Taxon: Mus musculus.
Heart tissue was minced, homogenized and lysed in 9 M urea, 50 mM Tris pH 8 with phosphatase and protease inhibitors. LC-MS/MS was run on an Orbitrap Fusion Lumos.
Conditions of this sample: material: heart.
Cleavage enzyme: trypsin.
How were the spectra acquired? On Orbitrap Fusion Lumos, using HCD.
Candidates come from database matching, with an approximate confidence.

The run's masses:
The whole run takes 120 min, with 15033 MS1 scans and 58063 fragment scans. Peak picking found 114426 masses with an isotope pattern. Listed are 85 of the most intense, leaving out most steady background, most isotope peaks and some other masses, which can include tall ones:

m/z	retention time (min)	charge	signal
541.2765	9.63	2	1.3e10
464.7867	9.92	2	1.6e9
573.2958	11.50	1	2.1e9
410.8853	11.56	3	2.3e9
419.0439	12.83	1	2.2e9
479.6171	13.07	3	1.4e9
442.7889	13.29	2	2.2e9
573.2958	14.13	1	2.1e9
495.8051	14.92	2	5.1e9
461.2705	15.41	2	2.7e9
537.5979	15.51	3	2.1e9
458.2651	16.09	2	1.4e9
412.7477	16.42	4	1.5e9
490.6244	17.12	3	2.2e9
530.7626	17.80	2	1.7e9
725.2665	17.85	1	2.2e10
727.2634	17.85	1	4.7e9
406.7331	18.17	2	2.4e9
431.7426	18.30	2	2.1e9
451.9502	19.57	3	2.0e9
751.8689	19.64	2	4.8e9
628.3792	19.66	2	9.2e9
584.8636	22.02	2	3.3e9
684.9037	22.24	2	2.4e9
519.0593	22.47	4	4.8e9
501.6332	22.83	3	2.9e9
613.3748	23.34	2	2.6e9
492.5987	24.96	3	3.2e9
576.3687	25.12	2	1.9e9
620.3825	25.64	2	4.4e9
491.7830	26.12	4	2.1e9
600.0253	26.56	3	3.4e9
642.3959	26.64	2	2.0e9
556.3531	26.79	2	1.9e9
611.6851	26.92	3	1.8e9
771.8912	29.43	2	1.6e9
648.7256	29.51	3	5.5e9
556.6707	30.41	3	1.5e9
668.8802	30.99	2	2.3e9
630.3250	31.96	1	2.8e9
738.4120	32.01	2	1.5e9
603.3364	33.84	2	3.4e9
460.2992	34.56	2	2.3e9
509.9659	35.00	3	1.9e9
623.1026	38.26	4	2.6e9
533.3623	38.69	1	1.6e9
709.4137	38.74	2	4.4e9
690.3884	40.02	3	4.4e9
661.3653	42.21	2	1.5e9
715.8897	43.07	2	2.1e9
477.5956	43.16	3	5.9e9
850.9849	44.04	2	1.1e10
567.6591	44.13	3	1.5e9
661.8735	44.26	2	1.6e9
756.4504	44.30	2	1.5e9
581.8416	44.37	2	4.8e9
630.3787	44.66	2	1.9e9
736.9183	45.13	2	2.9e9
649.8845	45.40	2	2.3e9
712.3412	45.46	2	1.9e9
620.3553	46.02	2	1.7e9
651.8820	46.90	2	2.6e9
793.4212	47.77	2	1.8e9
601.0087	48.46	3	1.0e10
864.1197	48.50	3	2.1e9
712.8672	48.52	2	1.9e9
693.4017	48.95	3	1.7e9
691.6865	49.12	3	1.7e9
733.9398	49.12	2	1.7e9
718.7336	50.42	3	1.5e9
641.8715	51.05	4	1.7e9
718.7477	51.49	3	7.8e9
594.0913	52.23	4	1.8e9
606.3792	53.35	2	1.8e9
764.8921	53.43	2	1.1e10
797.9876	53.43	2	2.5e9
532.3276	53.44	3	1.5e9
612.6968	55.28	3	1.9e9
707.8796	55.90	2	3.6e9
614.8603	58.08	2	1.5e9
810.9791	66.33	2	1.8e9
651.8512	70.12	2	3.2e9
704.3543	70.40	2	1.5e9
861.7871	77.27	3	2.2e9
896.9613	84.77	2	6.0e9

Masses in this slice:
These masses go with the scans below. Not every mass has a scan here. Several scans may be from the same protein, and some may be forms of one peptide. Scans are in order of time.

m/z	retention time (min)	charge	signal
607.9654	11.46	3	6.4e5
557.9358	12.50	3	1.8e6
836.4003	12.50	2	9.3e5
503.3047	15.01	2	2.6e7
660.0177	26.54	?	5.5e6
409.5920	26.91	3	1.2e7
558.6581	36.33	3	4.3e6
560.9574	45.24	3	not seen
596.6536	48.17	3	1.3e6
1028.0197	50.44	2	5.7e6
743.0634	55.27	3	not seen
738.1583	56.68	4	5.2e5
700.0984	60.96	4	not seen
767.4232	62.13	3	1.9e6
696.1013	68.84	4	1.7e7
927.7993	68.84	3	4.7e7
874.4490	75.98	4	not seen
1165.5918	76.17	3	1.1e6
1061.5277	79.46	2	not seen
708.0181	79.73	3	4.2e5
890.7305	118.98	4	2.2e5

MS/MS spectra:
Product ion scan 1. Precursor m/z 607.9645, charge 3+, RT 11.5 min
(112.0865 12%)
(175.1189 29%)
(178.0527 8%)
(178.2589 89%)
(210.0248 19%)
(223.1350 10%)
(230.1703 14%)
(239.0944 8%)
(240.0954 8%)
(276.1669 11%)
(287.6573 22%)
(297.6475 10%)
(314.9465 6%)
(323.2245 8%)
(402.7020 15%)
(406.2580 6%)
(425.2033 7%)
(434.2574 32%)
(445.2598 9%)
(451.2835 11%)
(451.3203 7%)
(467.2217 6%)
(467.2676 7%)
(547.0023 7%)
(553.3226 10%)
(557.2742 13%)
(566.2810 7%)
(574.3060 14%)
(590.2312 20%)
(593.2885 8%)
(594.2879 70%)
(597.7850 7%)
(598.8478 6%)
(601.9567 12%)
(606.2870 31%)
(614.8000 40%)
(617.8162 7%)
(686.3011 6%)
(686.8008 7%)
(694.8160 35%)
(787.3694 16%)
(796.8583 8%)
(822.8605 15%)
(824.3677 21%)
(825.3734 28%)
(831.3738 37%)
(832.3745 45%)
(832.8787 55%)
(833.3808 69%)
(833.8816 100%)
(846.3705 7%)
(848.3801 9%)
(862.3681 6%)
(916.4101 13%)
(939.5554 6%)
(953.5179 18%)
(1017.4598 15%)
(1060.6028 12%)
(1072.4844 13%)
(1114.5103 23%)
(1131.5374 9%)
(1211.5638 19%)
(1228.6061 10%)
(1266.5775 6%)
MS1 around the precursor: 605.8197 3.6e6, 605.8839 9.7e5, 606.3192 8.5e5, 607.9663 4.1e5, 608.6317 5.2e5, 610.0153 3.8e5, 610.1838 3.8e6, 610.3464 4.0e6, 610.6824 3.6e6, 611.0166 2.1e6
Identified fragments: 112.09 (R-NH3 immonium), 175.12 (y1+), 223.14 (y3++), 287.66 (y4++), 402.70 (y6++), 406.26 (a1+), 425.20 (int(PPTE)), 434.26 (b1+), 445.26 (y3+), 467.22 (y7++), 557.27 (y4-NH3+), 574.31 (y4+), 594.29 (b2+), 601.96 (precursor-H2O+++), 606.29 (y10-NH3++), 614.80 (y10++), 686.30 (y11-NH3++), 686.80 (y11-NH3++ isotope), 694.82 (y11++), 787.37 (y6-NH3+), 916.41 (y7-NH3+), 1017.46 (y8-NH3+), 1114.51 (y9-NH3+), 1131.54 (y9+), 1211.56 (y10-NH3+)
Sequence: [TMTpro]-EC[Carbamidomethyl]PPTETEERNR, probability 0.99

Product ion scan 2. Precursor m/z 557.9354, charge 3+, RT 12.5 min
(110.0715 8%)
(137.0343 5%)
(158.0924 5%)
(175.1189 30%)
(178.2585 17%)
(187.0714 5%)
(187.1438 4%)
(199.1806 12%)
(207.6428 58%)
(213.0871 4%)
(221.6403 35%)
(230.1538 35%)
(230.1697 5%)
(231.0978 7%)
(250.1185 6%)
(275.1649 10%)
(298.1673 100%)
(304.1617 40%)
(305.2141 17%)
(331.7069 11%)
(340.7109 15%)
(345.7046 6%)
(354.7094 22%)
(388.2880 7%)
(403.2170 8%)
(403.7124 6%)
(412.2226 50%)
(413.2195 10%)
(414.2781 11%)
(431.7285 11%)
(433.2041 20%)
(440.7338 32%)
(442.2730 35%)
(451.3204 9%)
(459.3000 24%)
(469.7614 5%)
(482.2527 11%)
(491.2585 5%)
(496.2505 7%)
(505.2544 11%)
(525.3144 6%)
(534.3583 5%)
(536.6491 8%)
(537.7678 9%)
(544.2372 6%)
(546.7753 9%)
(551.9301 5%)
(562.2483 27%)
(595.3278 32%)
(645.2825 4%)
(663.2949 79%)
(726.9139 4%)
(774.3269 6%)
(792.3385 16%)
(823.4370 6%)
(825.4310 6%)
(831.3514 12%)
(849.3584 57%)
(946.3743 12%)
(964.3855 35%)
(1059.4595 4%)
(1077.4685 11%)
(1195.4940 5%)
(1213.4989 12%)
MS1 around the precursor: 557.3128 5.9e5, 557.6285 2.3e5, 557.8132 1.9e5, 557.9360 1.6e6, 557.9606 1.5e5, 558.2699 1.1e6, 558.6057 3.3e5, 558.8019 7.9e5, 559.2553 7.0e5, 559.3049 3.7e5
Identified fragments: 110.07 (H immonium), 158.09 (y1-NH3+), 175.12 (y1+), 187.07 (int(GE)), 213.09 (int(ET-H2O)), 221.64 (b1++), 231.10 (int(ET)), 298.17 (b2++), 304.16 (y2+), 305.21 (whole tag), 345.70 (b3-H2O++), 354.71 (b3++), 403.22 (b4-H2O++), 412.22 (b4++), 414.28 (a1+), 431.73 (b5-H2O++), 433.20 (y3+), 440.73 (b5++), 442.27 (b1+), 496.25 (b6-H2O++), 505.25 (b6++), 544.24 (y4-H2O+), 546.78 (b7-H2O++), 551.93 (precursor-H2O+++), 562.25 (y4+), 595.33 (b2+), 645.28 (y5-H2O+), 663.29 (y5+), 774.33 (y6-H2O+), 792.34 (y6+), 823.44 (b4+), 831.35 (y7-H2O+), 849.36 (y7+), 946.37 (y8-H2O+), 964.39 (y8+), 1059.46 (y9-H2O+), 1077.47 (y9+), 1213.50 (y10-NH3+)
Sequence: [TMTpro]-HH[Oxidation]LDGETEEER, probability 0.90

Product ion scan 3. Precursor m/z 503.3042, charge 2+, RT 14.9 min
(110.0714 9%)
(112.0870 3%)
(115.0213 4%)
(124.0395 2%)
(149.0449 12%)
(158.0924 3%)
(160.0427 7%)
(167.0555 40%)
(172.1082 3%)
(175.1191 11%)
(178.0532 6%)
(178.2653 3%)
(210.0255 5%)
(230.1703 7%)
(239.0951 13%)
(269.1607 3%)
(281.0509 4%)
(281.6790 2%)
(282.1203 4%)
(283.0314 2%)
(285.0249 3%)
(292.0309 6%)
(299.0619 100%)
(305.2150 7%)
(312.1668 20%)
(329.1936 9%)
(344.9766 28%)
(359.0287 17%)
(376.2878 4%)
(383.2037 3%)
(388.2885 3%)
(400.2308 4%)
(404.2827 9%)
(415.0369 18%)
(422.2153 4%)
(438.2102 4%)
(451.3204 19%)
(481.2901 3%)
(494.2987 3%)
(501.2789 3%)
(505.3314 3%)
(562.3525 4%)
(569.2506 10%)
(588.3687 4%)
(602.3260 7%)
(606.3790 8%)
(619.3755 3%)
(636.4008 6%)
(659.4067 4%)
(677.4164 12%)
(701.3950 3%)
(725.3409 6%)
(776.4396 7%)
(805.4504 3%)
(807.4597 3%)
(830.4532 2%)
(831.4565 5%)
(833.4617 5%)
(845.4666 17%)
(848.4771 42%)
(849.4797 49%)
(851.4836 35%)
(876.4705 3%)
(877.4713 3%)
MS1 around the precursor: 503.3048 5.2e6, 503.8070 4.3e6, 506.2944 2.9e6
Identified fragments: 112.09 (R-NH3 immonium), 158.09 (y1-NH3+), 175.12 (y1+), 305.22 (whole tag), 312.17 (y3-NH3+), 329.19 (y3+), 376.29 (a1+), 383.20 (y4-NH3+), 400.23 (y4+), 404.28 (b1+), 494.30 (precursor-H2O++), 501.28 (y5+), 505.33 (b2+), 588.37 (b3-H2O+), 602.33 (y6+), 606.38 (b3+), 659.41 (b4-H2O+), 677.42 (b4+)
Sequence: [TMTpro]-VTTAPGR, probability 0.99

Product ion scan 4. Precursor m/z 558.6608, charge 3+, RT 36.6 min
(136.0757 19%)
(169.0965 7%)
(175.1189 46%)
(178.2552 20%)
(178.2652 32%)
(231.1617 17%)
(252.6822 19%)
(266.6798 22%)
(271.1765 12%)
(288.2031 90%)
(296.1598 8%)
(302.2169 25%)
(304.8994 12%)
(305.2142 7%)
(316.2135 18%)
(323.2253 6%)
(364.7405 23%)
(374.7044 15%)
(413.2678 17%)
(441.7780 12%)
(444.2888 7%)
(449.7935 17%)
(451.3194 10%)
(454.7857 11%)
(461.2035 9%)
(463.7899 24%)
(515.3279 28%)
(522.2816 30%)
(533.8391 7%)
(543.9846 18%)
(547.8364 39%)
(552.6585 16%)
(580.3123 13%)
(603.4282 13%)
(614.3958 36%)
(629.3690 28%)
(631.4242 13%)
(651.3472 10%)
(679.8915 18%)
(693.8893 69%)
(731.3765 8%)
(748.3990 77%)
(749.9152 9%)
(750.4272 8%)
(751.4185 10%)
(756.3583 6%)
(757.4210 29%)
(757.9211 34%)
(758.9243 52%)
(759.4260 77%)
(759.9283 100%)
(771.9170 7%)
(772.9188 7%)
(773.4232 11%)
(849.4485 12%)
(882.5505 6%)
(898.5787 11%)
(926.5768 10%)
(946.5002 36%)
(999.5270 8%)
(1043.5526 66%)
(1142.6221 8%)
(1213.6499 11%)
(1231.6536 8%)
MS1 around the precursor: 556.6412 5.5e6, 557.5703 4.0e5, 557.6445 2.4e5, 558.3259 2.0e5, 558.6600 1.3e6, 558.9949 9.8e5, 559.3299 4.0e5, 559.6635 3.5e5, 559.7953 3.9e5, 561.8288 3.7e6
Identified fragments: 136.08 (Y immonium), 169.10 (int(PA)), 175.12 (y1+), 231.16 (b1++), 266.68 (b2++), 271.18 (y2-NH3+), 288.20 (y2+), 296.16 (int(PPT)), 305.21 (whole tag), 316.21 (b3++), 364.74 (b4++), 374.70 (y6++), 413.27 (b5++), 454.79 (b6-H2O++), 461.20 (int(PAYE)), 463.79 (b6++), 515.33 (b2-NH3+), 522.28 (y9++), 547.84 (b8++), 552.66 (precursor-H2O+++), 580.31 (y4+), 603.43 (a3+), 614.40 (b3-NH3+), 629.37 (b9++), 631.42 (b3+), 651.35 (y5+), 693.89 (b10++), 731.38 (y6-NH3+), 748.40 (y6+), 750.43 (b11++), 849.45 (y7+), 898.58 (a6+), 926.58 (b6+), 946.50 (y8+), 1043.55 (y9+), 1142.62 (y10+), 1213.65 (y11+)
Sequence: [TMTpro]-RAVPPTPAYELR, probability 0.99

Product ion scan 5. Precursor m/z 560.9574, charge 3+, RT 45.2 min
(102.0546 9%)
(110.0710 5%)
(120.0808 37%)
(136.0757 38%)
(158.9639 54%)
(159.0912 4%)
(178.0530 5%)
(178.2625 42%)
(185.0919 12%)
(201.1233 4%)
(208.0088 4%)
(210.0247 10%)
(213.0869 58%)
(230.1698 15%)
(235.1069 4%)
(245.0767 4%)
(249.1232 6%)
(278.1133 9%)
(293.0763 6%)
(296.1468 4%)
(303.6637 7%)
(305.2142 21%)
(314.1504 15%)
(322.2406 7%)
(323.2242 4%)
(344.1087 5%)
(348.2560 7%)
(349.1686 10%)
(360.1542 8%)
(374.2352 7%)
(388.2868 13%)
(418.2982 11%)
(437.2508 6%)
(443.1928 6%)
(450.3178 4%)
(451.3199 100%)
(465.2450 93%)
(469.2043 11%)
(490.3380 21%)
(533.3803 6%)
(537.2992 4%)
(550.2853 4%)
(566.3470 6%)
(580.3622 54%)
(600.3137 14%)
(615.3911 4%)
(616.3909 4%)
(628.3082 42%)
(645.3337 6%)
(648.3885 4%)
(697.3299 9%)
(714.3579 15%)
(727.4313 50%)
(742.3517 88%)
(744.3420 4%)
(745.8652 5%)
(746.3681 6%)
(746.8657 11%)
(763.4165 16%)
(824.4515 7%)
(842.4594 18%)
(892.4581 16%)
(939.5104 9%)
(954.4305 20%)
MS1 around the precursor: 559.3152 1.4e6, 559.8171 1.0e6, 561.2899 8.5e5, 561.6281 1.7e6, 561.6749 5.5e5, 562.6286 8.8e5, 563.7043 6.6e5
Identified fragments: 102.05 (E immonium), 120.08 (F immonium), 136.08 (Y immonium), 185.09 (int(PD-CO)), 213.09 (int(PD)), 278.11 (int(YN)), 305.21 (whole tag), 360.15 (int(PDF)), 437.25 (a1+), 451.32 (y1+), 465.25 (b1+), 580.36 (y2+), 600.31 (a2+), 628.31 (b2+), 714.36 (a3+), 727.43 (y3+), 742.35 (b3+), 824.45 (y4-H2O+), 842.46 (y4+), 939.51 (y5+), 954.43 (b5+)
Sequence: [TMTpro]-C[Carbamidomethyl]YNPDFEK[TMTpro], probability 0.99

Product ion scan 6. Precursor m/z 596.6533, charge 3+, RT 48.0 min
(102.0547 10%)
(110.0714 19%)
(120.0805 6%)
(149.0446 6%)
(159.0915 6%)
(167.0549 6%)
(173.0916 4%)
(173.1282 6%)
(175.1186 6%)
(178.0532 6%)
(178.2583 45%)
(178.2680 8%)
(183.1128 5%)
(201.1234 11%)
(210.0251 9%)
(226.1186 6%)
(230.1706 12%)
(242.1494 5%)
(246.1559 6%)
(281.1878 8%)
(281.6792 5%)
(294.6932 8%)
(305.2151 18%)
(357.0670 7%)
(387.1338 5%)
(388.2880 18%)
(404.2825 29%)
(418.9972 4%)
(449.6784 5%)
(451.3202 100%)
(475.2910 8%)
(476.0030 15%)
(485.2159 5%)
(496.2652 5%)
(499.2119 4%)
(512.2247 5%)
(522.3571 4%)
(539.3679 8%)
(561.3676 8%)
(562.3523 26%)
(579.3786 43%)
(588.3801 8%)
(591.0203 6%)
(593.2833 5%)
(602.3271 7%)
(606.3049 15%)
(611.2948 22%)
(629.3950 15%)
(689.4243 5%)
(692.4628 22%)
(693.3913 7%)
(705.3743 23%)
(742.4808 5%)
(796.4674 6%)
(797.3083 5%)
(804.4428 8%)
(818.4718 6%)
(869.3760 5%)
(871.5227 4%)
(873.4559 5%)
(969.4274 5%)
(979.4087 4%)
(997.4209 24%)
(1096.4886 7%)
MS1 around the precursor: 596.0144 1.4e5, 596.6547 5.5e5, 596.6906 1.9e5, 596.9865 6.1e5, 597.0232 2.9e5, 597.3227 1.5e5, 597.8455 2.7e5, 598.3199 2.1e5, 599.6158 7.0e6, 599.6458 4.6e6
Identified fragments: 102.05 (E immonium), 110.07 (H immonium), 159.09 (W immonium), 173.13 (a2+), 183.11 (b2-H2O+), 201.12 (b2+), 242.15 (int(LQ)), 281.68 (y2-NH3++), 305.22 (whole tag), 387.13 (int(PC[Carbamidomethyl]E)), 451.32 (y1+), 499.21 (b8++), 512.22 (int(TWHS)), 561.37 (y2-H2O+), 562.35 (y2-NH3+), 579.38 (y2+), 593.28 (b5-H2O+), 611.29 (b5+), 692.46 (y3+), 969.43 (a8+), 979.41 (b8-H2O+), 997.42 (b8+), 1096.49 (b9+)
Sequence: VTWHSPC[Carbamidomethyl]EVLQK[TMTpro], probability 0.99

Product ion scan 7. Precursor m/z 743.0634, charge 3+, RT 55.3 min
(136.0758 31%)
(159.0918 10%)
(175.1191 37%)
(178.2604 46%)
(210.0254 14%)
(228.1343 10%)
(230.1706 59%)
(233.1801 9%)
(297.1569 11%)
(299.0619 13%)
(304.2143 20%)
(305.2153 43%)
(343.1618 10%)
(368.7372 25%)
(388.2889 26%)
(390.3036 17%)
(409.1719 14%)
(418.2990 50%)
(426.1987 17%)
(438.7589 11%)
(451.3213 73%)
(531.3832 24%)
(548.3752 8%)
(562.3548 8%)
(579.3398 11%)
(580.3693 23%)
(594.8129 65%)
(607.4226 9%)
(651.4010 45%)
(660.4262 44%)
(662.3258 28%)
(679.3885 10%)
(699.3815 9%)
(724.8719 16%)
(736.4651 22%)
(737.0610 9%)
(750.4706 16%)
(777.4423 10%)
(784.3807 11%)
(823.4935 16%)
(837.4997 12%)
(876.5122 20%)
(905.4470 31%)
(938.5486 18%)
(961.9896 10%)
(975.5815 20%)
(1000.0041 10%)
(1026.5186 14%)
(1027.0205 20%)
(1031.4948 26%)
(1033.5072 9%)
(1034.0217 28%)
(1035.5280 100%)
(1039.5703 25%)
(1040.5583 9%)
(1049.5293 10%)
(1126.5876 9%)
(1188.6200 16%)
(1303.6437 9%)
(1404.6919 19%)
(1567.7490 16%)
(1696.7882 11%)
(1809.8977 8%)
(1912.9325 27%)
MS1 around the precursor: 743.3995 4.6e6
Identified fragments: 136.08 (Y immonium), 175.12 (y1+), 304.21 (y2++), 305.22 (whole tag), 368.74 (y3++), 390.30 (a1+), 418.30 (b1+), 531.38 (b2+), 594.81 (y7++), 607.42 (y2+), 660.43 (b3+), 736.47 (y3+), 737.06 (precursor-H2O+++), 784.38 (y10++), 823.49 (b4+), 905.45 (y12++), 1039.57 (b6+), 1126.59 (b7+), 1188.62 (y7+), 1303.64 (y8+), 1404.69 (y9+), 1567.75 (y10+), 1696.79 (y11+), 1809.90 (y12+)
Sequence: [TMTpro]-LLEYTDSSYDEK[TMTpro]R, probability 0.99

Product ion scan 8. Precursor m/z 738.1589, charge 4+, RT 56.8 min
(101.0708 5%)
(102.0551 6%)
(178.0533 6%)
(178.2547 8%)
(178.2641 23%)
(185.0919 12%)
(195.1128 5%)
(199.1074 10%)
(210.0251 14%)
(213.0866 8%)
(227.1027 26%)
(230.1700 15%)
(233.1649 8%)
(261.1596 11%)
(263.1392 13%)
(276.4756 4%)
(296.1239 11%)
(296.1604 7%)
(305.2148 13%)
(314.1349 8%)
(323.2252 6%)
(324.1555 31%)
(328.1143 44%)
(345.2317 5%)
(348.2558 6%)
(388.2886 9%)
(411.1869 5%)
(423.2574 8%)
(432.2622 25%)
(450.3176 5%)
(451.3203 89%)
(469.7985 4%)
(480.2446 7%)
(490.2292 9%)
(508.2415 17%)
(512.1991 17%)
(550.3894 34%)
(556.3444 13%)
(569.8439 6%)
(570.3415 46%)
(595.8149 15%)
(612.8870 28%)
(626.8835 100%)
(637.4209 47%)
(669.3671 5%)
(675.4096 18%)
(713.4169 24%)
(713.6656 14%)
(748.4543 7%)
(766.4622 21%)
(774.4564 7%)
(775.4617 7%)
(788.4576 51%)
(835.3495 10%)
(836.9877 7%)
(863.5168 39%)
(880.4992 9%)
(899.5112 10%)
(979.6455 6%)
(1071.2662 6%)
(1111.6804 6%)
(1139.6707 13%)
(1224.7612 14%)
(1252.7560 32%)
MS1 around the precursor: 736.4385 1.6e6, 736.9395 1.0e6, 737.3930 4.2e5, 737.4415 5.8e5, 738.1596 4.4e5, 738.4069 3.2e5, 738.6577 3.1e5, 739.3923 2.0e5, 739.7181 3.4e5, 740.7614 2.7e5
Identified fragments: 102.06 (E immonium), 185.09 (int(PS)), 195.11 (int(PP)), 199.11 (int(PE-CO)), 213.09 (int(PD)), 227.10 (int(PE)), 296.12 (int(EPS-H2O)), 305.21 (whole tag), 314.13 (int(EPS)), 324.16 (int(PPE)), 328.11 (int(PDD)), 411.19 (int(PEPS)), 423.26 (y5-H2O++), 432.26 (y5++), 451.32 (y1+), 508.24 (int(PPEPS)), 512.20 (int(PSPDD)), 550.39 (y2+), 570.34 (b4++), 595.81 (y8++), 626.88 (b5++), 637.42 (y3+), 675.41 (b6++), 748.45 (y4-H2O+), 766.46 (y4+), 788.46 (b8++), 836.99 (b9++), 863.52 (y5+), 880.50 (b10++), 979.65 (b3+), 1111.68 (a4+), 1139.67 (b4+), 1224.76 (a5+), 1252.76 (b5+)
Sequence: [TMTpro]-K[TMTpro]LEC[Carbamidomethyl]LPPEPSPDDPESVK[TMTpro], probability 0.99

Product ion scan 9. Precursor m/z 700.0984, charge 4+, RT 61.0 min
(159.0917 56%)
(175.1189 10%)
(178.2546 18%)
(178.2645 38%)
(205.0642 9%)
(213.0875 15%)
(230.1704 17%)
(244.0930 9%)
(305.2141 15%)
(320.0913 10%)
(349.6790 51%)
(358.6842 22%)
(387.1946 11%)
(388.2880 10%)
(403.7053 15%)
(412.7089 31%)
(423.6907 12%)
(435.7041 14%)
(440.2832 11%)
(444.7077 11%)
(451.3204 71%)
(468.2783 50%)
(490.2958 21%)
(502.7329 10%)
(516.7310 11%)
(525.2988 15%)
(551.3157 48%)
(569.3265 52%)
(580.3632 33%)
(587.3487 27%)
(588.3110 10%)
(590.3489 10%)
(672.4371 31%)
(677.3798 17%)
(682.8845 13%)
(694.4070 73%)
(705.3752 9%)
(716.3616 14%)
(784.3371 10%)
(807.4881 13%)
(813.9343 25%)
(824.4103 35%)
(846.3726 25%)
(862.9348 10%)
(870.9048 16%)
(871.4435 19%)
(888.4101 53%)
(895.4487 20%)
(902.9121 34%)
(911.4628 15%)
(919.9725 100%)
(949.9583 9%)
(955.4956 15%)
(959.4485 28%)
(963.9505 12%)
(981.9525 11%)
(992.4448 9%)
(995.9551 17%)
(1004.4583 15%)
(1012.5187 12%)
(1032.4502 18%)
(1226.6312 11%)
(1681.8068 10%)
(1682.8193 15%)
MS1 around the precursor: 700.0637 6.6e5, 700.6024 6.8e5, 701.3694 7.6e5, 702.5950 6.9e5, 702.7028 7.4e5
Identified fragments: 159.09 (W immonium), 205.06 (int(M[Oxidation]G)), 213.09 (int(PD)), 244.09 (int(NE)), 305.21 (whole tag), 320.09 (int(M[Oxidation]GD)), 440.28 (a1+), 451.32 (y1+), 468.28 (b1+), 551.32 (b2-H2O+), 569.33 (b2+), 580.36 (y2+), 677.38 (y3-NH3+), 682.88 (y8++), 694.41 (y3+), 716.36 (b3+), 807.49 (y4+), 813.93 (y10++), 824.41 (b5-CH4SO+), 862.93 (y11-NH3++), 871.44 (y11++), 888.41 (b5+), 895.45 (b6-CH4SO+), 902.91 (b13++), 911.46 (y12-NH3++), 919.97 (y12++), 955.50 (y13++), 959.45 (b6+), 995.96 (b14++)
Sequence: [TMTpro]-YTM[Oxidation]GDAPDFDRSQWLNEK[TMTpro], probability 0.99

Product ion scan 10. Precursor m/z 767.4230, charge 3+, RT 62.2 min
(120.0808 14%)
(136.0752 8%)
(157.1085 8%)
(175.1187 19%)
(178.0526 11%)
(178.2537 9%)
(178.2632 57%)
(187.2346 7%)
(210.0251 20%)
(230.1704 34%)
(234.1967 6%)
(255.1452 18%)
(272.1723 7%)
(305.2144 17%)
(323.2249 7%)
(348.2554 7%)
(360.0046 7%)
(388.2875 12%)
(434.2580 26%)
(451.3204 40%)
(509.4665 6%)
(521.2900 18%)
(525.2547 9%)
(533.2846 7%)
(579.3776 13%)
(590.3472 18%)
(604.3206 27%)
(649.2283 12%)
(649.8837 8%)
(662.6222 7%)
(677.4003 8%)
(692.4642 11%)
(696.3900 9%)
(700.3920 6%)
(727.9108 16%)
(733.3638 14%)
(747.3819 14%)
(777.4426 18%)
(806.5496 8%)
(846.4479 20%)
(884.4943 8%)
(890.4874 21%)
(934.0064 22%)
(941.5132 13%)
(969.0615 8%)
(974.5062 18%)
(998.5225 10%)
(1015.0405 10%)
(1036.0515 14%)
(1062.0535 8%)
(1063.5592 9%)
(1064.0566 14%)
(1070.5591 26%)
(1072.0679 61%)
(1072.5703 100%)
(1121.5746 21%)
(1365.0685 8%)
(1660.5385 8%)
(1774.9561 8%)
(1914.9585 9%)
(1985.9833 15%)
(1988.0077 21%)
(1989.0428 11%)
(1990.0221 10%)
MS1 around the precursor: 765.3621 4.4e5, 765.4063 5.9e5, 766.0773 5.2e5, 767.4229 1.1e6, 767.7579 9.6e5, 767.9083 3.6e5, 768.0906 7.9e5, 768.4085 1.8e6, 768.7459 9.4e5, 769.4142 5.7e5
Identified fragments: 120.08 (F immonium), 157.11 (y1-H2O+), 175.12 (y1+), 255.15 (y2-NH3+), 272.17 (y2+), 305.21 (whole tag), 434.26 (b1+), 521.29 (b2+), 533.28 (y4+), 590.35 (b5++), 604.32 (y5+), 727.91 (b7++), 733.36 (y6+), 747.38 (b4+), 777.44 (y10++), 846.45 (y7+), 884.49 (b10++), 890.49 (y12++), 934.01 (y13++), 941.51 (b11++), 974.51 (y8+), 1015.04 (b12++), 1121.57 (y9+)
Sequence: [TMTpro]-ESPEK[TMTpro]FQIEANFPR, probability 0.99

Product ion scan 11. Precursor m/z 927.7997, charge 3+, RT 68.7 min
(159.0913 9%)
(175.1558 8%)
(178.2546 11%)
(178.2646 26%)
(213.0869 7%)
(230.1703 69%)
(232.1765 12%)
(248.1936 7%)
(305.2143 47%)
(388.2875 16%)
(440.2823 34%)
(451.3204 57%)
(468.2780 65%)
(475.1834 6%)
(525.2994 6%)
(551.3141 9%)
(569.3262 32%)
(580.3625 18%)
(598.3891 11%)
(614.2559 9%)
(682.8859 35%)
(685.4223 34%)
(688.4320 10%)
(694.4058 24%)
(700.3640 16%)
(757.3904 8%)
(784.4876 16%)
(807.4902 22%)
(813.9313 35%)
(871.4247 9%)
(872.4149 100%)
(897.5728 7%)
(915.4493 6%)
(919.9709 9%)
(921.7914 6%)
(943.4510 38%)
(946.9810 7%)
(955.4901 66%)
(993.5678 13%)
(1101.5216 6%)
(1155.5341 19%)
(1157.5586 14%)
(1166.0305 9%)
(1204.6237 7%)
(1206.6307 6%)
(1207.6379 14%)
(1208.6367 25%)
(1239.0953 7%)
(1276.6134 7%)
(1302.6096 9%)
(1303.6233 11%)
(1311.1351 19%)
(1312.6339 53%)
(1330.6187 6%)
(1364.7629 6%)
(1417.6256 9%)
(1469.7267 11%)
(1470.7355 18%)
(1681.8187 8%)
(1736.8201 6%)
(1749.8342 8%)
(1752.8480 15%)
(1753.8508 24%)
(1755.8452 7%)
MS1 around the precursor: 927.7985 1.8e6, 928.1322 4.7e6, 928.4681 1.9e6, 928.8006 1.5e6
Compared with scan 9, the neutral mass is about 15.99 Da lighter. Recurring here: scan 9's y1+, y2+, y3+, y4+, y8++, y10++, y12++ and y13++. Moved by the same mass: scan 9's b3+ to 700.36, b5+ to 872.41, b6+ to 943.45.
Identified fragments: 159.09 (W immonium), 213.09 (int(PD)), 305.21 (whole tag), 440.28 (a1+), 451.32 (y1+), 468.28 (b1+), 475.18 (int(PDFD)), 551.31 (b2-H2O+), 569.33 (b2+), 580.36 (y2+), 682.89 (y8++), 694.41 (y3+), 700.36 (b3+), 757.39 (b4+), 807.49 (y4+), 813.93 (y10++), 872.41 (b5+), 919.97 (y12++), 921.79 (precursor-H2O+++), 943.45 (b6+), 946.98 (y13-NH3++), 955.49 (y13++), 993.57 (y5+), 1101.52 (b16++), 1155.53 (b8+), 1157.56 (y17++), 1166.03 (b17++), 1302.61 (b9+), 1303.62 (b9+ isotope), 1364.76 (y8+), 1417.63 (b10+)
Sequence: [TMTpro]-YTMGDAPDFDRSQWLNEK[TMTpro], probability 0.99

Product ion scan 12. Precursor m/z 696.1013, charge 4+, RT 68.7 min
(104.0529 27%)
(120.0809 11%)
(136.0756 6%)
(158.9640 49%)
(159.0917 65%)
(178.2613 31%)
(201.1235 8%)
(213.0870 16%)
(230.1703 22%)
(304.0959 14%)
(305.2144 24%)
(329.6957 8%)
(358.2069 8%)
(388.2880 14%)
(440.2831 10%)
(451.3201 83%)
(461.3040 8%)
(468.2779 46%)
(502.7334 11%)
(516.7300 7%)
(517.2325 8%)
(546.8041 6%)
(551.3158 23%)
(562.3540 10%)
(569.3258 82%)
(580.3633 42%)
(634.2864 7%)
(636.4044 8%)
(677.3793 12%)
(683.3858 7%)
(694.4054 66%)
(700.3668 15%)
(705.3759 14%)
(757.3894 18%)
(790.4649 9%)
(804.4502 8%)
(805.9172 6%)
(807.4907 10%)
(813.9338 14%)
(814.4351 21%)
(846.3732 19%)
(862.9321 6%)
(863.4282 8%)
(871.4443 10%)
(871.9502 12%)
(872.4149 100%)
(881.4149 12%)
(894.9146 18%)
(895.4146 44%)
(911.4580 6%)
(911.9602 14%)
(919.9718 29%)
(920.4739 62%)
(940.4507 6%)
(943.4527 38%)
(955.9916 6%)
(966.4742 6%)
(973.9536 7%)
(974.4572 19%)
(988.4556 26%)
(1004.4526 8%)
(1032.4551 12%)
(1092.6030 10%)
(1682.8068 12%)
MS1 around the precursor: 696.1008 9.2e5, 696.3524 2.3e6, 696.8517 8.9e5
Same neutral mass as scan 11, at another charge and at about the same time. Shared peaks include that scan's b5+, b6+, y1+, y2+, y3+, y4+, y10++ and y12++.
Identified fragments: 104.05 (M immonium), 120.08 (F immonium), 136.08 (Y immonium), 159.09 (W immonium), 213.09 (int(PD)), 304.10 (int(MGD)), 305.21 (whole tag), 440.28 (a1+), 451.32 (y1+), 468.28 (b1+), 551.32 (b2-H2O+), 562.35 (y2-H2O+), 569.33 (b2+), 580.36 (y2+), 677.38 (y3-NH3+), 694.41 (y3+), 700.37 (b3+), 757.39 (b4+), 790.46 (y4-NH3+), 807.49 (y4+), 813.93 (y10++), 814.44 (y10++ isotope), 862.93 (y11-NH3++), 863.43 (y11-NH3++ isotope), 871.44 (y11++), 871.95 (y11++ isotope), 872.41 (b5+), 894.91 (b13++), 911.46 (y12-NH3++), 911.96 (y12-NH3++ isotope), 919.97 (y12++), 920.47 (y12++ isotope), 943.45 (b6+)
Sequence: [TMTpro]-YTMGDAPDFDRSQWLNEK[TMTpro], probability 0.99

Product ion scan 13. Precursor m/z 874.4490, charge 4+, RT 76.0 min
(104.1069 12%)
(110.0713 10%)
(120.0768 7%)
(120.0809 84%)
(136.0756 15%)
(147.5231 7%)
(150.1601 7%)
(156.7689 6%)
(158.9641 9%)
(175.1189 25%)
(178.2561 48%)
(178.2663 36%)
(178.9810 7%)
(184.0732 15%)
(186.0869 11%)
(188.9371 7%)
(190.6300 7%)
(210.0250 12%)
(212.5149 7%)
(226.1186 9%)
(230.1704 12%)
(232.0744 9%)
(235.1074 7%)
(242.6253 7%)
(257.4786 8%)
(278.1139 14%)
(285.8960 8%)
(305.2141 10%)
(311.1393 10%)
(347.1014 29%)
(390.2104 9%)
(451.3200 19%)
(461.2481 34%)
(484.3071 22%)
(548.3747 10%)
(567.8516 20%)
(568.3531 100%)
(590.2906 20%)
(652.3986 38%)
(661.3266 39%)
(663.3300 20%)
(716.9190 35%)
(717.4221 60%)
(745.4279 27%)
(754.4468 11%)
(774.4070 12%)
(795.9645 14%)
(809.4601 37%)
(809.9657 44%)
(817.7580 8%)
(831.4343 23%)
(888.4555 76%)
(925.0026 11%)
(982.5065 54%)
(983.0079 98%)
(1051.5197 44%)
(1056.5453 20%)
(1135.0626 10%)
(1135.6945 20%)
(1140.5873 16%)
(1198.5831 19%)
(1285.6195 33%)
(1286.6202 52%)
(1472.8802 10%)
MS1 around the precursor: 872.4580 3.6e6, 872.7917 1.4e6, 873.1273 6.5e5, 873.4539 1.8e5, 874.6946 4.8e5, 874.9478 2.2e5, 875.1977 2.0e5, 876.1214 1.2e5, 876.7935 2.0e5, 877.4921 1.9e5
Identified fragments: 120.08 (F immonium), 136.08 (Y immonium), 175.12 (y1+), 186.09 (int(GQ)), 232.07 (int(C[Carbamidomethyl]A)), 235.11 (int(SF)), 278.11 (int(YGG)), 305.21 (whole tag), 311.14 (int(FY)), 347.10 (int(C[Carbamidomethyl]AD)), 390.21 (y3+), 461.25 (y4+), 484.31 (b3++), 568.35 (b5++), 590.29 (y5+), 652.40 (b7++), 661.33 (y6+), 716.92 (b8++), 717.42 (b8++ isotope), 745.43 (b9++), 774.41 (y7+), 809.46 (b10++), 809.97 (b10++ isotope), 831.43 (y8+), 888.46 (y9+), 925.00 (b12++), 982.51 (b13++), 983.01 (b13++ isotope), 1051.52 (y10+), 1135.69 (b5+), 1140.59 (b16-NH3++), 1198.58 (y11+), 1285.62 (y12+)
Sequence: [TMTpro]-EK[TMTpro]TPAPAEGQC[Carbamidomethyl]ADFVSFYGGLAEASQR, probability 0.99

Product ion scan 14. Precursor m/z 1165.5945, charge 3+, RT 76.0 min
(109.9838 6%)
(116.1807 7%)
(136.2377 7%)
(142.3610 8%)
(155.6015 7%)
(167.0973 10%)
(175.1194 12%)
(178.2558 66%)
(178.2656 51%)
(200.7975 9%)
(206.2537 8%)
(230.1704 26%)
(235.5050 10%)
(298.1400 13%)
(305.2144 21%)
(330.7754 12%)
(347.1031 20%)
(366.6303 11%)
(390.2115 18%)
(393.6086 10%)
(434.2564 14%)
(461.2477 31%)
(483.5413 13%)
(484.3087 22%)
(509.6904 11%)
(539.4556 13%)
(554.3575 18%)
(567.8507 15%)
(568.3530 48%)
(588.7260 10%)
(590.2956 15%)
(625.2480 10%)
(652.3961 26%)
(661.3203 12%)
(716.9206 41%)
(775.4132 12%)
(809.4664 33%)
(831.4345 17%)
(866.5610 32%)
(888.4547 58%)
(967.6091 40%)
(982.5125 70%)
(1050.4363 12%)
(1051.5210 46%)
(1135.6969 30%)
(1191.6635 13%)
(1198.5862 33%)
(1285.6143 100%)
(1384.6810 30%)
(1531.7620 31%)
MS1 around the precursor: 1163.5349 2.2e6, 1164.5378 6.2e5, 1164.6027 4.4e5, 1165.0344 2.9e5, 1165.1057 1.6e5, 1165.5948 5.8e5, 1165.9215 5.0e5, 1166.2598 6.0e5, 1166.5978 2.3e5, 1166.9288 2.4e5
The same neutral mass as scan 13, at another charge and at about the same time. The peaks in common include scan 13's y4+, y5+, y6+, y8+, y9+, y10+, y11+ and y12+.
Identified fragments: 175.12 (y1+), 298.14 (int(PAE)), 305.21 (whole tag), 347.10 (int(C[Carbamidomethyl]AD)), 390.21 (y3+), 434.26 (b1+), 461.25 (y4+), 484.31 (b3++), 568.35 (b5++), 590.30 (y5+), 652.40 (b7++), 661.32 (y6+), 716.92 (b8++), 809.47 (b10++), 831.43 (y8+), 866.56 (b2+), 888.45 (y9+), 967.61 (b3+), 982.51 (b13++), 1051.52 (y10+), 1135.70 (b5+), 1198.59 (y11+), 1285.61 (y12+), 1384.68 (y13+), 1531.76 (y14+)
Sequence: [TMTpro]-EK[TMTpro]TPAPAEGQC[Carbamidomethyl]ADFVSFYGGLAEASQR, probability 0.99

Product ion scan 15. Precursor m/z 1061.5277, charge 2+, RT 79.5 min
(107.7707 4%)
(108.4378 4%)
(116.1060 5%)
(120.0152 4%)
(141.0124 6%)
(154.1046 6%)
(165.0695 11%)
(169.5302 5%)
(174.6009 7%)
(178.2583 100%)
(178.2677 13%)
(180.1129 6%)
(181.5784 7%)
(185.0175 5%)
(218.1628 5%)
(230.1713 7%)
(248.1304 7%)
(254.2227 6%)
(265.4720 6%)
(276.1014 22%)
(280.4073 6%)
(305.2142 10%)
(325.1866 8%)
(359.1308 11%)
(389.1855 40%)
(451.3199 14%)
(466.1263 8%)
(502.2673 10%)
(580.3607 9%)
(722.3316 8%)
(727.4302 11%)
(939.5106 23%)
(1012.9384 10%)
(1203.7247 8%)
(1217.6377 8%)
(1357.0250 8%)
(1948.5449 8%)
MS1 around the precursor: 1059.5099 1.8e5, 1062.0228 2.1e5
Compared with scan 5, this peptide measures about 441.19 Da heavier. Shared peaks include that scan's y1+, y2+, y3+ and y5+.
Identified fragments: 276.10 (b2+), 305.21 (whole tag), 325.19 (b3-CH4SO+), 389.19 (b3+), 451.32 (y1+), 502.27 (b4+), 580.36 (y2+), 727.43 (y3+), 939.51 (y5+)
Sequence: M[Oxidation]QLIMLC[Carbamidomethyl]YNPDFEK[TMTpro], probability 0.99

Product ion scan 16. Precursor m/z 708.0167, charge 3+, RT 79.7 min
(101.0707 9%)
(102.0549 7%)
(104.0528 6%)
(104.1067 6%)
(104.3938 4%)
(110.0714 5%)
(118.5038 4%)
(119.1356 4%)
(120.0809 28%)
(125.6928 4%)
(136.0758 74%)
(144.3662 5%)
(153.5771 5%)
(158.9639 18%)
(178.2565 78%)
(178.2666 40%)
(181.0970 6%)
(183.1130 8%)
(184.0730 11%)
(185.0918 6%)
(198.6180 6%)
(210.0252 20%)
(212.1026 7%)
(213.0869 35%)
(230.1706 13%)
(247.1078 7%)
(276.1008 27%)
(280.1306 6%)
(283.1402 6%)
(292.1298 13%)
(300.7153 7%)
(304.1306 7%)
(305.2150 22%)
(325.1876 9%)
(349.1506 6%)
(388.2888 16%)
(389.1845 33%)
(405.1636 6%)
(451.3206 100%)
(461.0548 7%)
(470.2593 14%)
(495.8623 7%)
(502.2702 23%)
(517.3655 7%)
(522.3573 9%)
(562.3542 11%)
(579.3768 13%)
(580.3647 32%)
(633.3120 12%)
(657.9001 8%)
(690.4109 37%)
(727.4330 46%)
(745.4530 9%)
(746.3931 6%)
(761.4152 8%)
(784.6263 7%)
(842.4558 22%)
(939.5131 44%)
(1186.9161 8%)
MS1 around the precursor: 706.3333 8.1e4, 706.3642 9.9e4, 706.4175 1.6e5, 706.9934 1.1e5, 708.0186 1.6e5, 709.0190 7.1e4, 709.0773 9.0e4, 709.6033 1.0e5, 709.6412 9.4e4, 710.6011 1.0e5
The same neutral mass as scan 15, at another charge and at about the same time. Shared peaks include that scan's b2+, b3+, b4+, y1+, y2+, y3+ and y5+.
Identified fragments: 101.07 (Q immonium), 102.05 (E immonium), 104.05 (M immonium), 120.08 (F immonium), 136.08 (Y immonium), 185.09 (int(PD-CO)), 212.10 (b2-CH4SO+), 213.09 (int(PD)), 276.10 (b2+), 305.22 (whole tag), 325.19 (b3-CH4SO+), 389.18 (b3+), 405.16 (int(MLC[Carbamidomethyl])), 451.32 (y1+), 470.26 (y5++), 502.27 (b4+), 562.35 (y2-H2O+), 580.36 (y2+), 633.31 (b5+), 727.43 (y3+), 746.39 (b6+), 842.46 (y4+), 939.51 (y5+)
Sequence: M[Oxidation]QLIMLC[Carbamidomethyl]YNPDFEK[TMTpro], probability 0.99

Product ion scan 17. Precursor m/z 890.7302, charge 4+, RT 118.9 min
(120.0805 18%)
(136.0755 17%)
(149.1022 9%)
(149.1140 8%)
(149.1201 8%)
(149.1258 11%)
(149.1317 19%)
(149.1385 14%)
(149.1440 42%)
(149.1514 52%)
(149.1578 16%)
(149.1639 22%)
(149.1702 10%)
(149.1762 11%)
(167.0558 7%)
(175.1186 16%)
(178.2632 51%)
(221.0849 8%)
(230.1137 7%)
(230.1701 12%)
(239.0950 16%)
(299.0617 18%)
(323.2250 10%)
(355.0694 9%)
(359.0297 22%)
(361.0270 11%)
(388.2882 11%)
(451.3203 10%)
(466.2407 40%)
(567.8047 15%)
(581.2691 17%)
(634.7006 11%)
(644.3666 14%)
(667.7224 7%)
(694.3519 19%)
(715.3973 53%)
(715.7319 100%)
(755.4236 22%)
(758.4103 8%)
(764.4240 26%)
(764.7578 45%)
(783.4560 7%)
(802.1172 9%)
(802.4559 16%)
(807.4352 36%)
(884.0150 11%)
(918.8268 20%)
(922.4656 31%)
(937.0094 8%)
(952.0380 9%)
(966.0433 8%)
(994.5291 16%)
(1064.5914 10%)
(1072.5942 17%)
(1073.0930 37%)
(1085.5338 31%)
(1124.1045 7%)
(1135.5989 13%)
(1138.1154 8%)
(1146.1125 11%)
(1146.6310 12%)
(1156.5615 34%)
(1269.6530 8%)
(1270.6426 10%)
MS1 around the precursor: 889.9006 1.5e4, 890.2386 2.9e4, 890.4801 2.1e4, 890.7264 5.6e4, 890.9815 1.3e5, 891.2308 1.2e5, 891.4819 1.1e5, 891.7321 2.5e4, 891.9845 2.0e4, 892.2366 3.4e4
Identified fragments: 120.08 (F immonium), 136.08 (Y immonium), 175.12 (y1+), 466.24 (y3+), 567.80 (b7++), 581.27 (y4+), 694.35 (y5+), 715.40 (b13+++), 715.73 (b13+++ isotope), 764.42 (b14+++), 764.76 (b14+++ isotope), 802.12 (b15+++), 802.46 (b15+++ isotope), 807.44 (y6+), 884.02 (b10++), 922.47 (y7+), 1072.59 (b13++), 1073.09 (b13++ isotope), 1085.53 (y8+), 1156.56 (y9+), 1269.65 (y10+)
Sequence: [TMTpro]-RPWFAGDK[TMTpro]VTYVDFLAYDILDQYR, probability 0.99

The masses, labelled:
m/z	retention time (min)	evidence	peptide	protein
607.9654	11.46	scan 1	[TMTpro]-EC[Carbamidomethyl]PPTETEERNR	Mlycd
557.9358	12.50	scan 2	[TMTpro]-HH[Oxidation]LDGETEEER	Gstm1
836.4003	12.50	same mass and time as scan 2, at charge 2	[TMTpro]-HH[Oxidation]LDGETEEER	Gstm1
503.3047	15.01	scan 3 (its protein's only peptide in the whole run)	[TMTpro]-VTTAPGR	Hmga1 (rests on one peptide)
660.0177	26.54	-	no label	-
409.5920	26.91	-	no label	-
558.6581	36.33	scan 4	[TMTpro]-RAVPPTPAYELR	Mlycd
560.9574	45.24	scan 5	[TMTpro]-C[Carbamidomethyl]YNPDFEK[TMTpro]	Gstm1
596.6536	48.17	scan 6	VTWHSPC[Carbamidomethyl]EVLQK[TMTpro]	Mlycd
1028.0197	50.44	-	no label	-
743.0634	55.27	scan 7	[TMTpro]-LLEYTDSSYDEK[TMTpro]R	Gstm1
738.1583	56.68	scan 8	[TMTpro]-K[TMTpro]LEC[Carbamidomethyl]LPPEPSPDDPESVK[TMTpro]	Faf2
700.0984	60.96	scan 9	[TMTpro]-YTM[Oxidation]GDAPDFDRSQWLNEK[TMTpro]	Gstm1
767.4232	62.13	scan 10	[TMTpro]-ESPEK[TMTpro]FQIEANFPR	Faf2
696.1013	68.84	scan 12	[TMTpro]-YTMGDAPDFDRSQWLNEK[TMTpro]	Gstm1
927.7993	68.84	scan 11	[TMTpro]-YTMGDAPDFDRSQWLNEK[TMTpro]	Gstm1
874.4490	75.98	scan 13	[TMTpro]-EK[TMTpro]TPAPAEGQC[Carbamidomethyl]ADFVSFYGGLAEASQR	Mlycd
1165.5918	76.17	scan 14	[TMTpro]-EK[TMTpro]TPAPAEGQC[Carbamidomethyl]ADFVSFYGGLAEASQR	Mlycd
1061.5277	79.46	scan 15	M[Oxidation]QLIMLC[Carbamidomethyl]YNPDFEK[TMTpro]	Gstm1
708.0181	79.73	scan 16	M[Oxidation]QLIMLC[Carbamidomethyl]YNPDFEK[TMTpro]	Gstm1
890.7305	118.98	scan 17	[TMTpro]-RPWFAGDK[TMTpro]VTYVDFLAYDILDQYR	Gstm1 (or a close relative)

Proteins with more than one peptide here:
- Scans 1, 4, 6, 13 and 14: 4 peptides of Malonyl-CoA decarboxylase, mitochondrial (Mlycd, Q99J39). These scans cover residues 45-83, 199-210 and 270-281 of its 492 residues.
- Scans 2, 5, 7, 9, 11, 12, 15, 16 and 17: 6 peptides of Glutathione S-transferase Mu 1 (Gstm1, P10649). These scans cover residues 20-50, 84-94, 109-122 and 145-168 of its 218 residues. 1 of the peptides could also come from a close relative.
- Scans 8 and 10: 2 peptides of FAS-associated factor 2 (Faf2, Q3TDN2). These scans cover residues 346-363 and 396-409 of its 445 residues.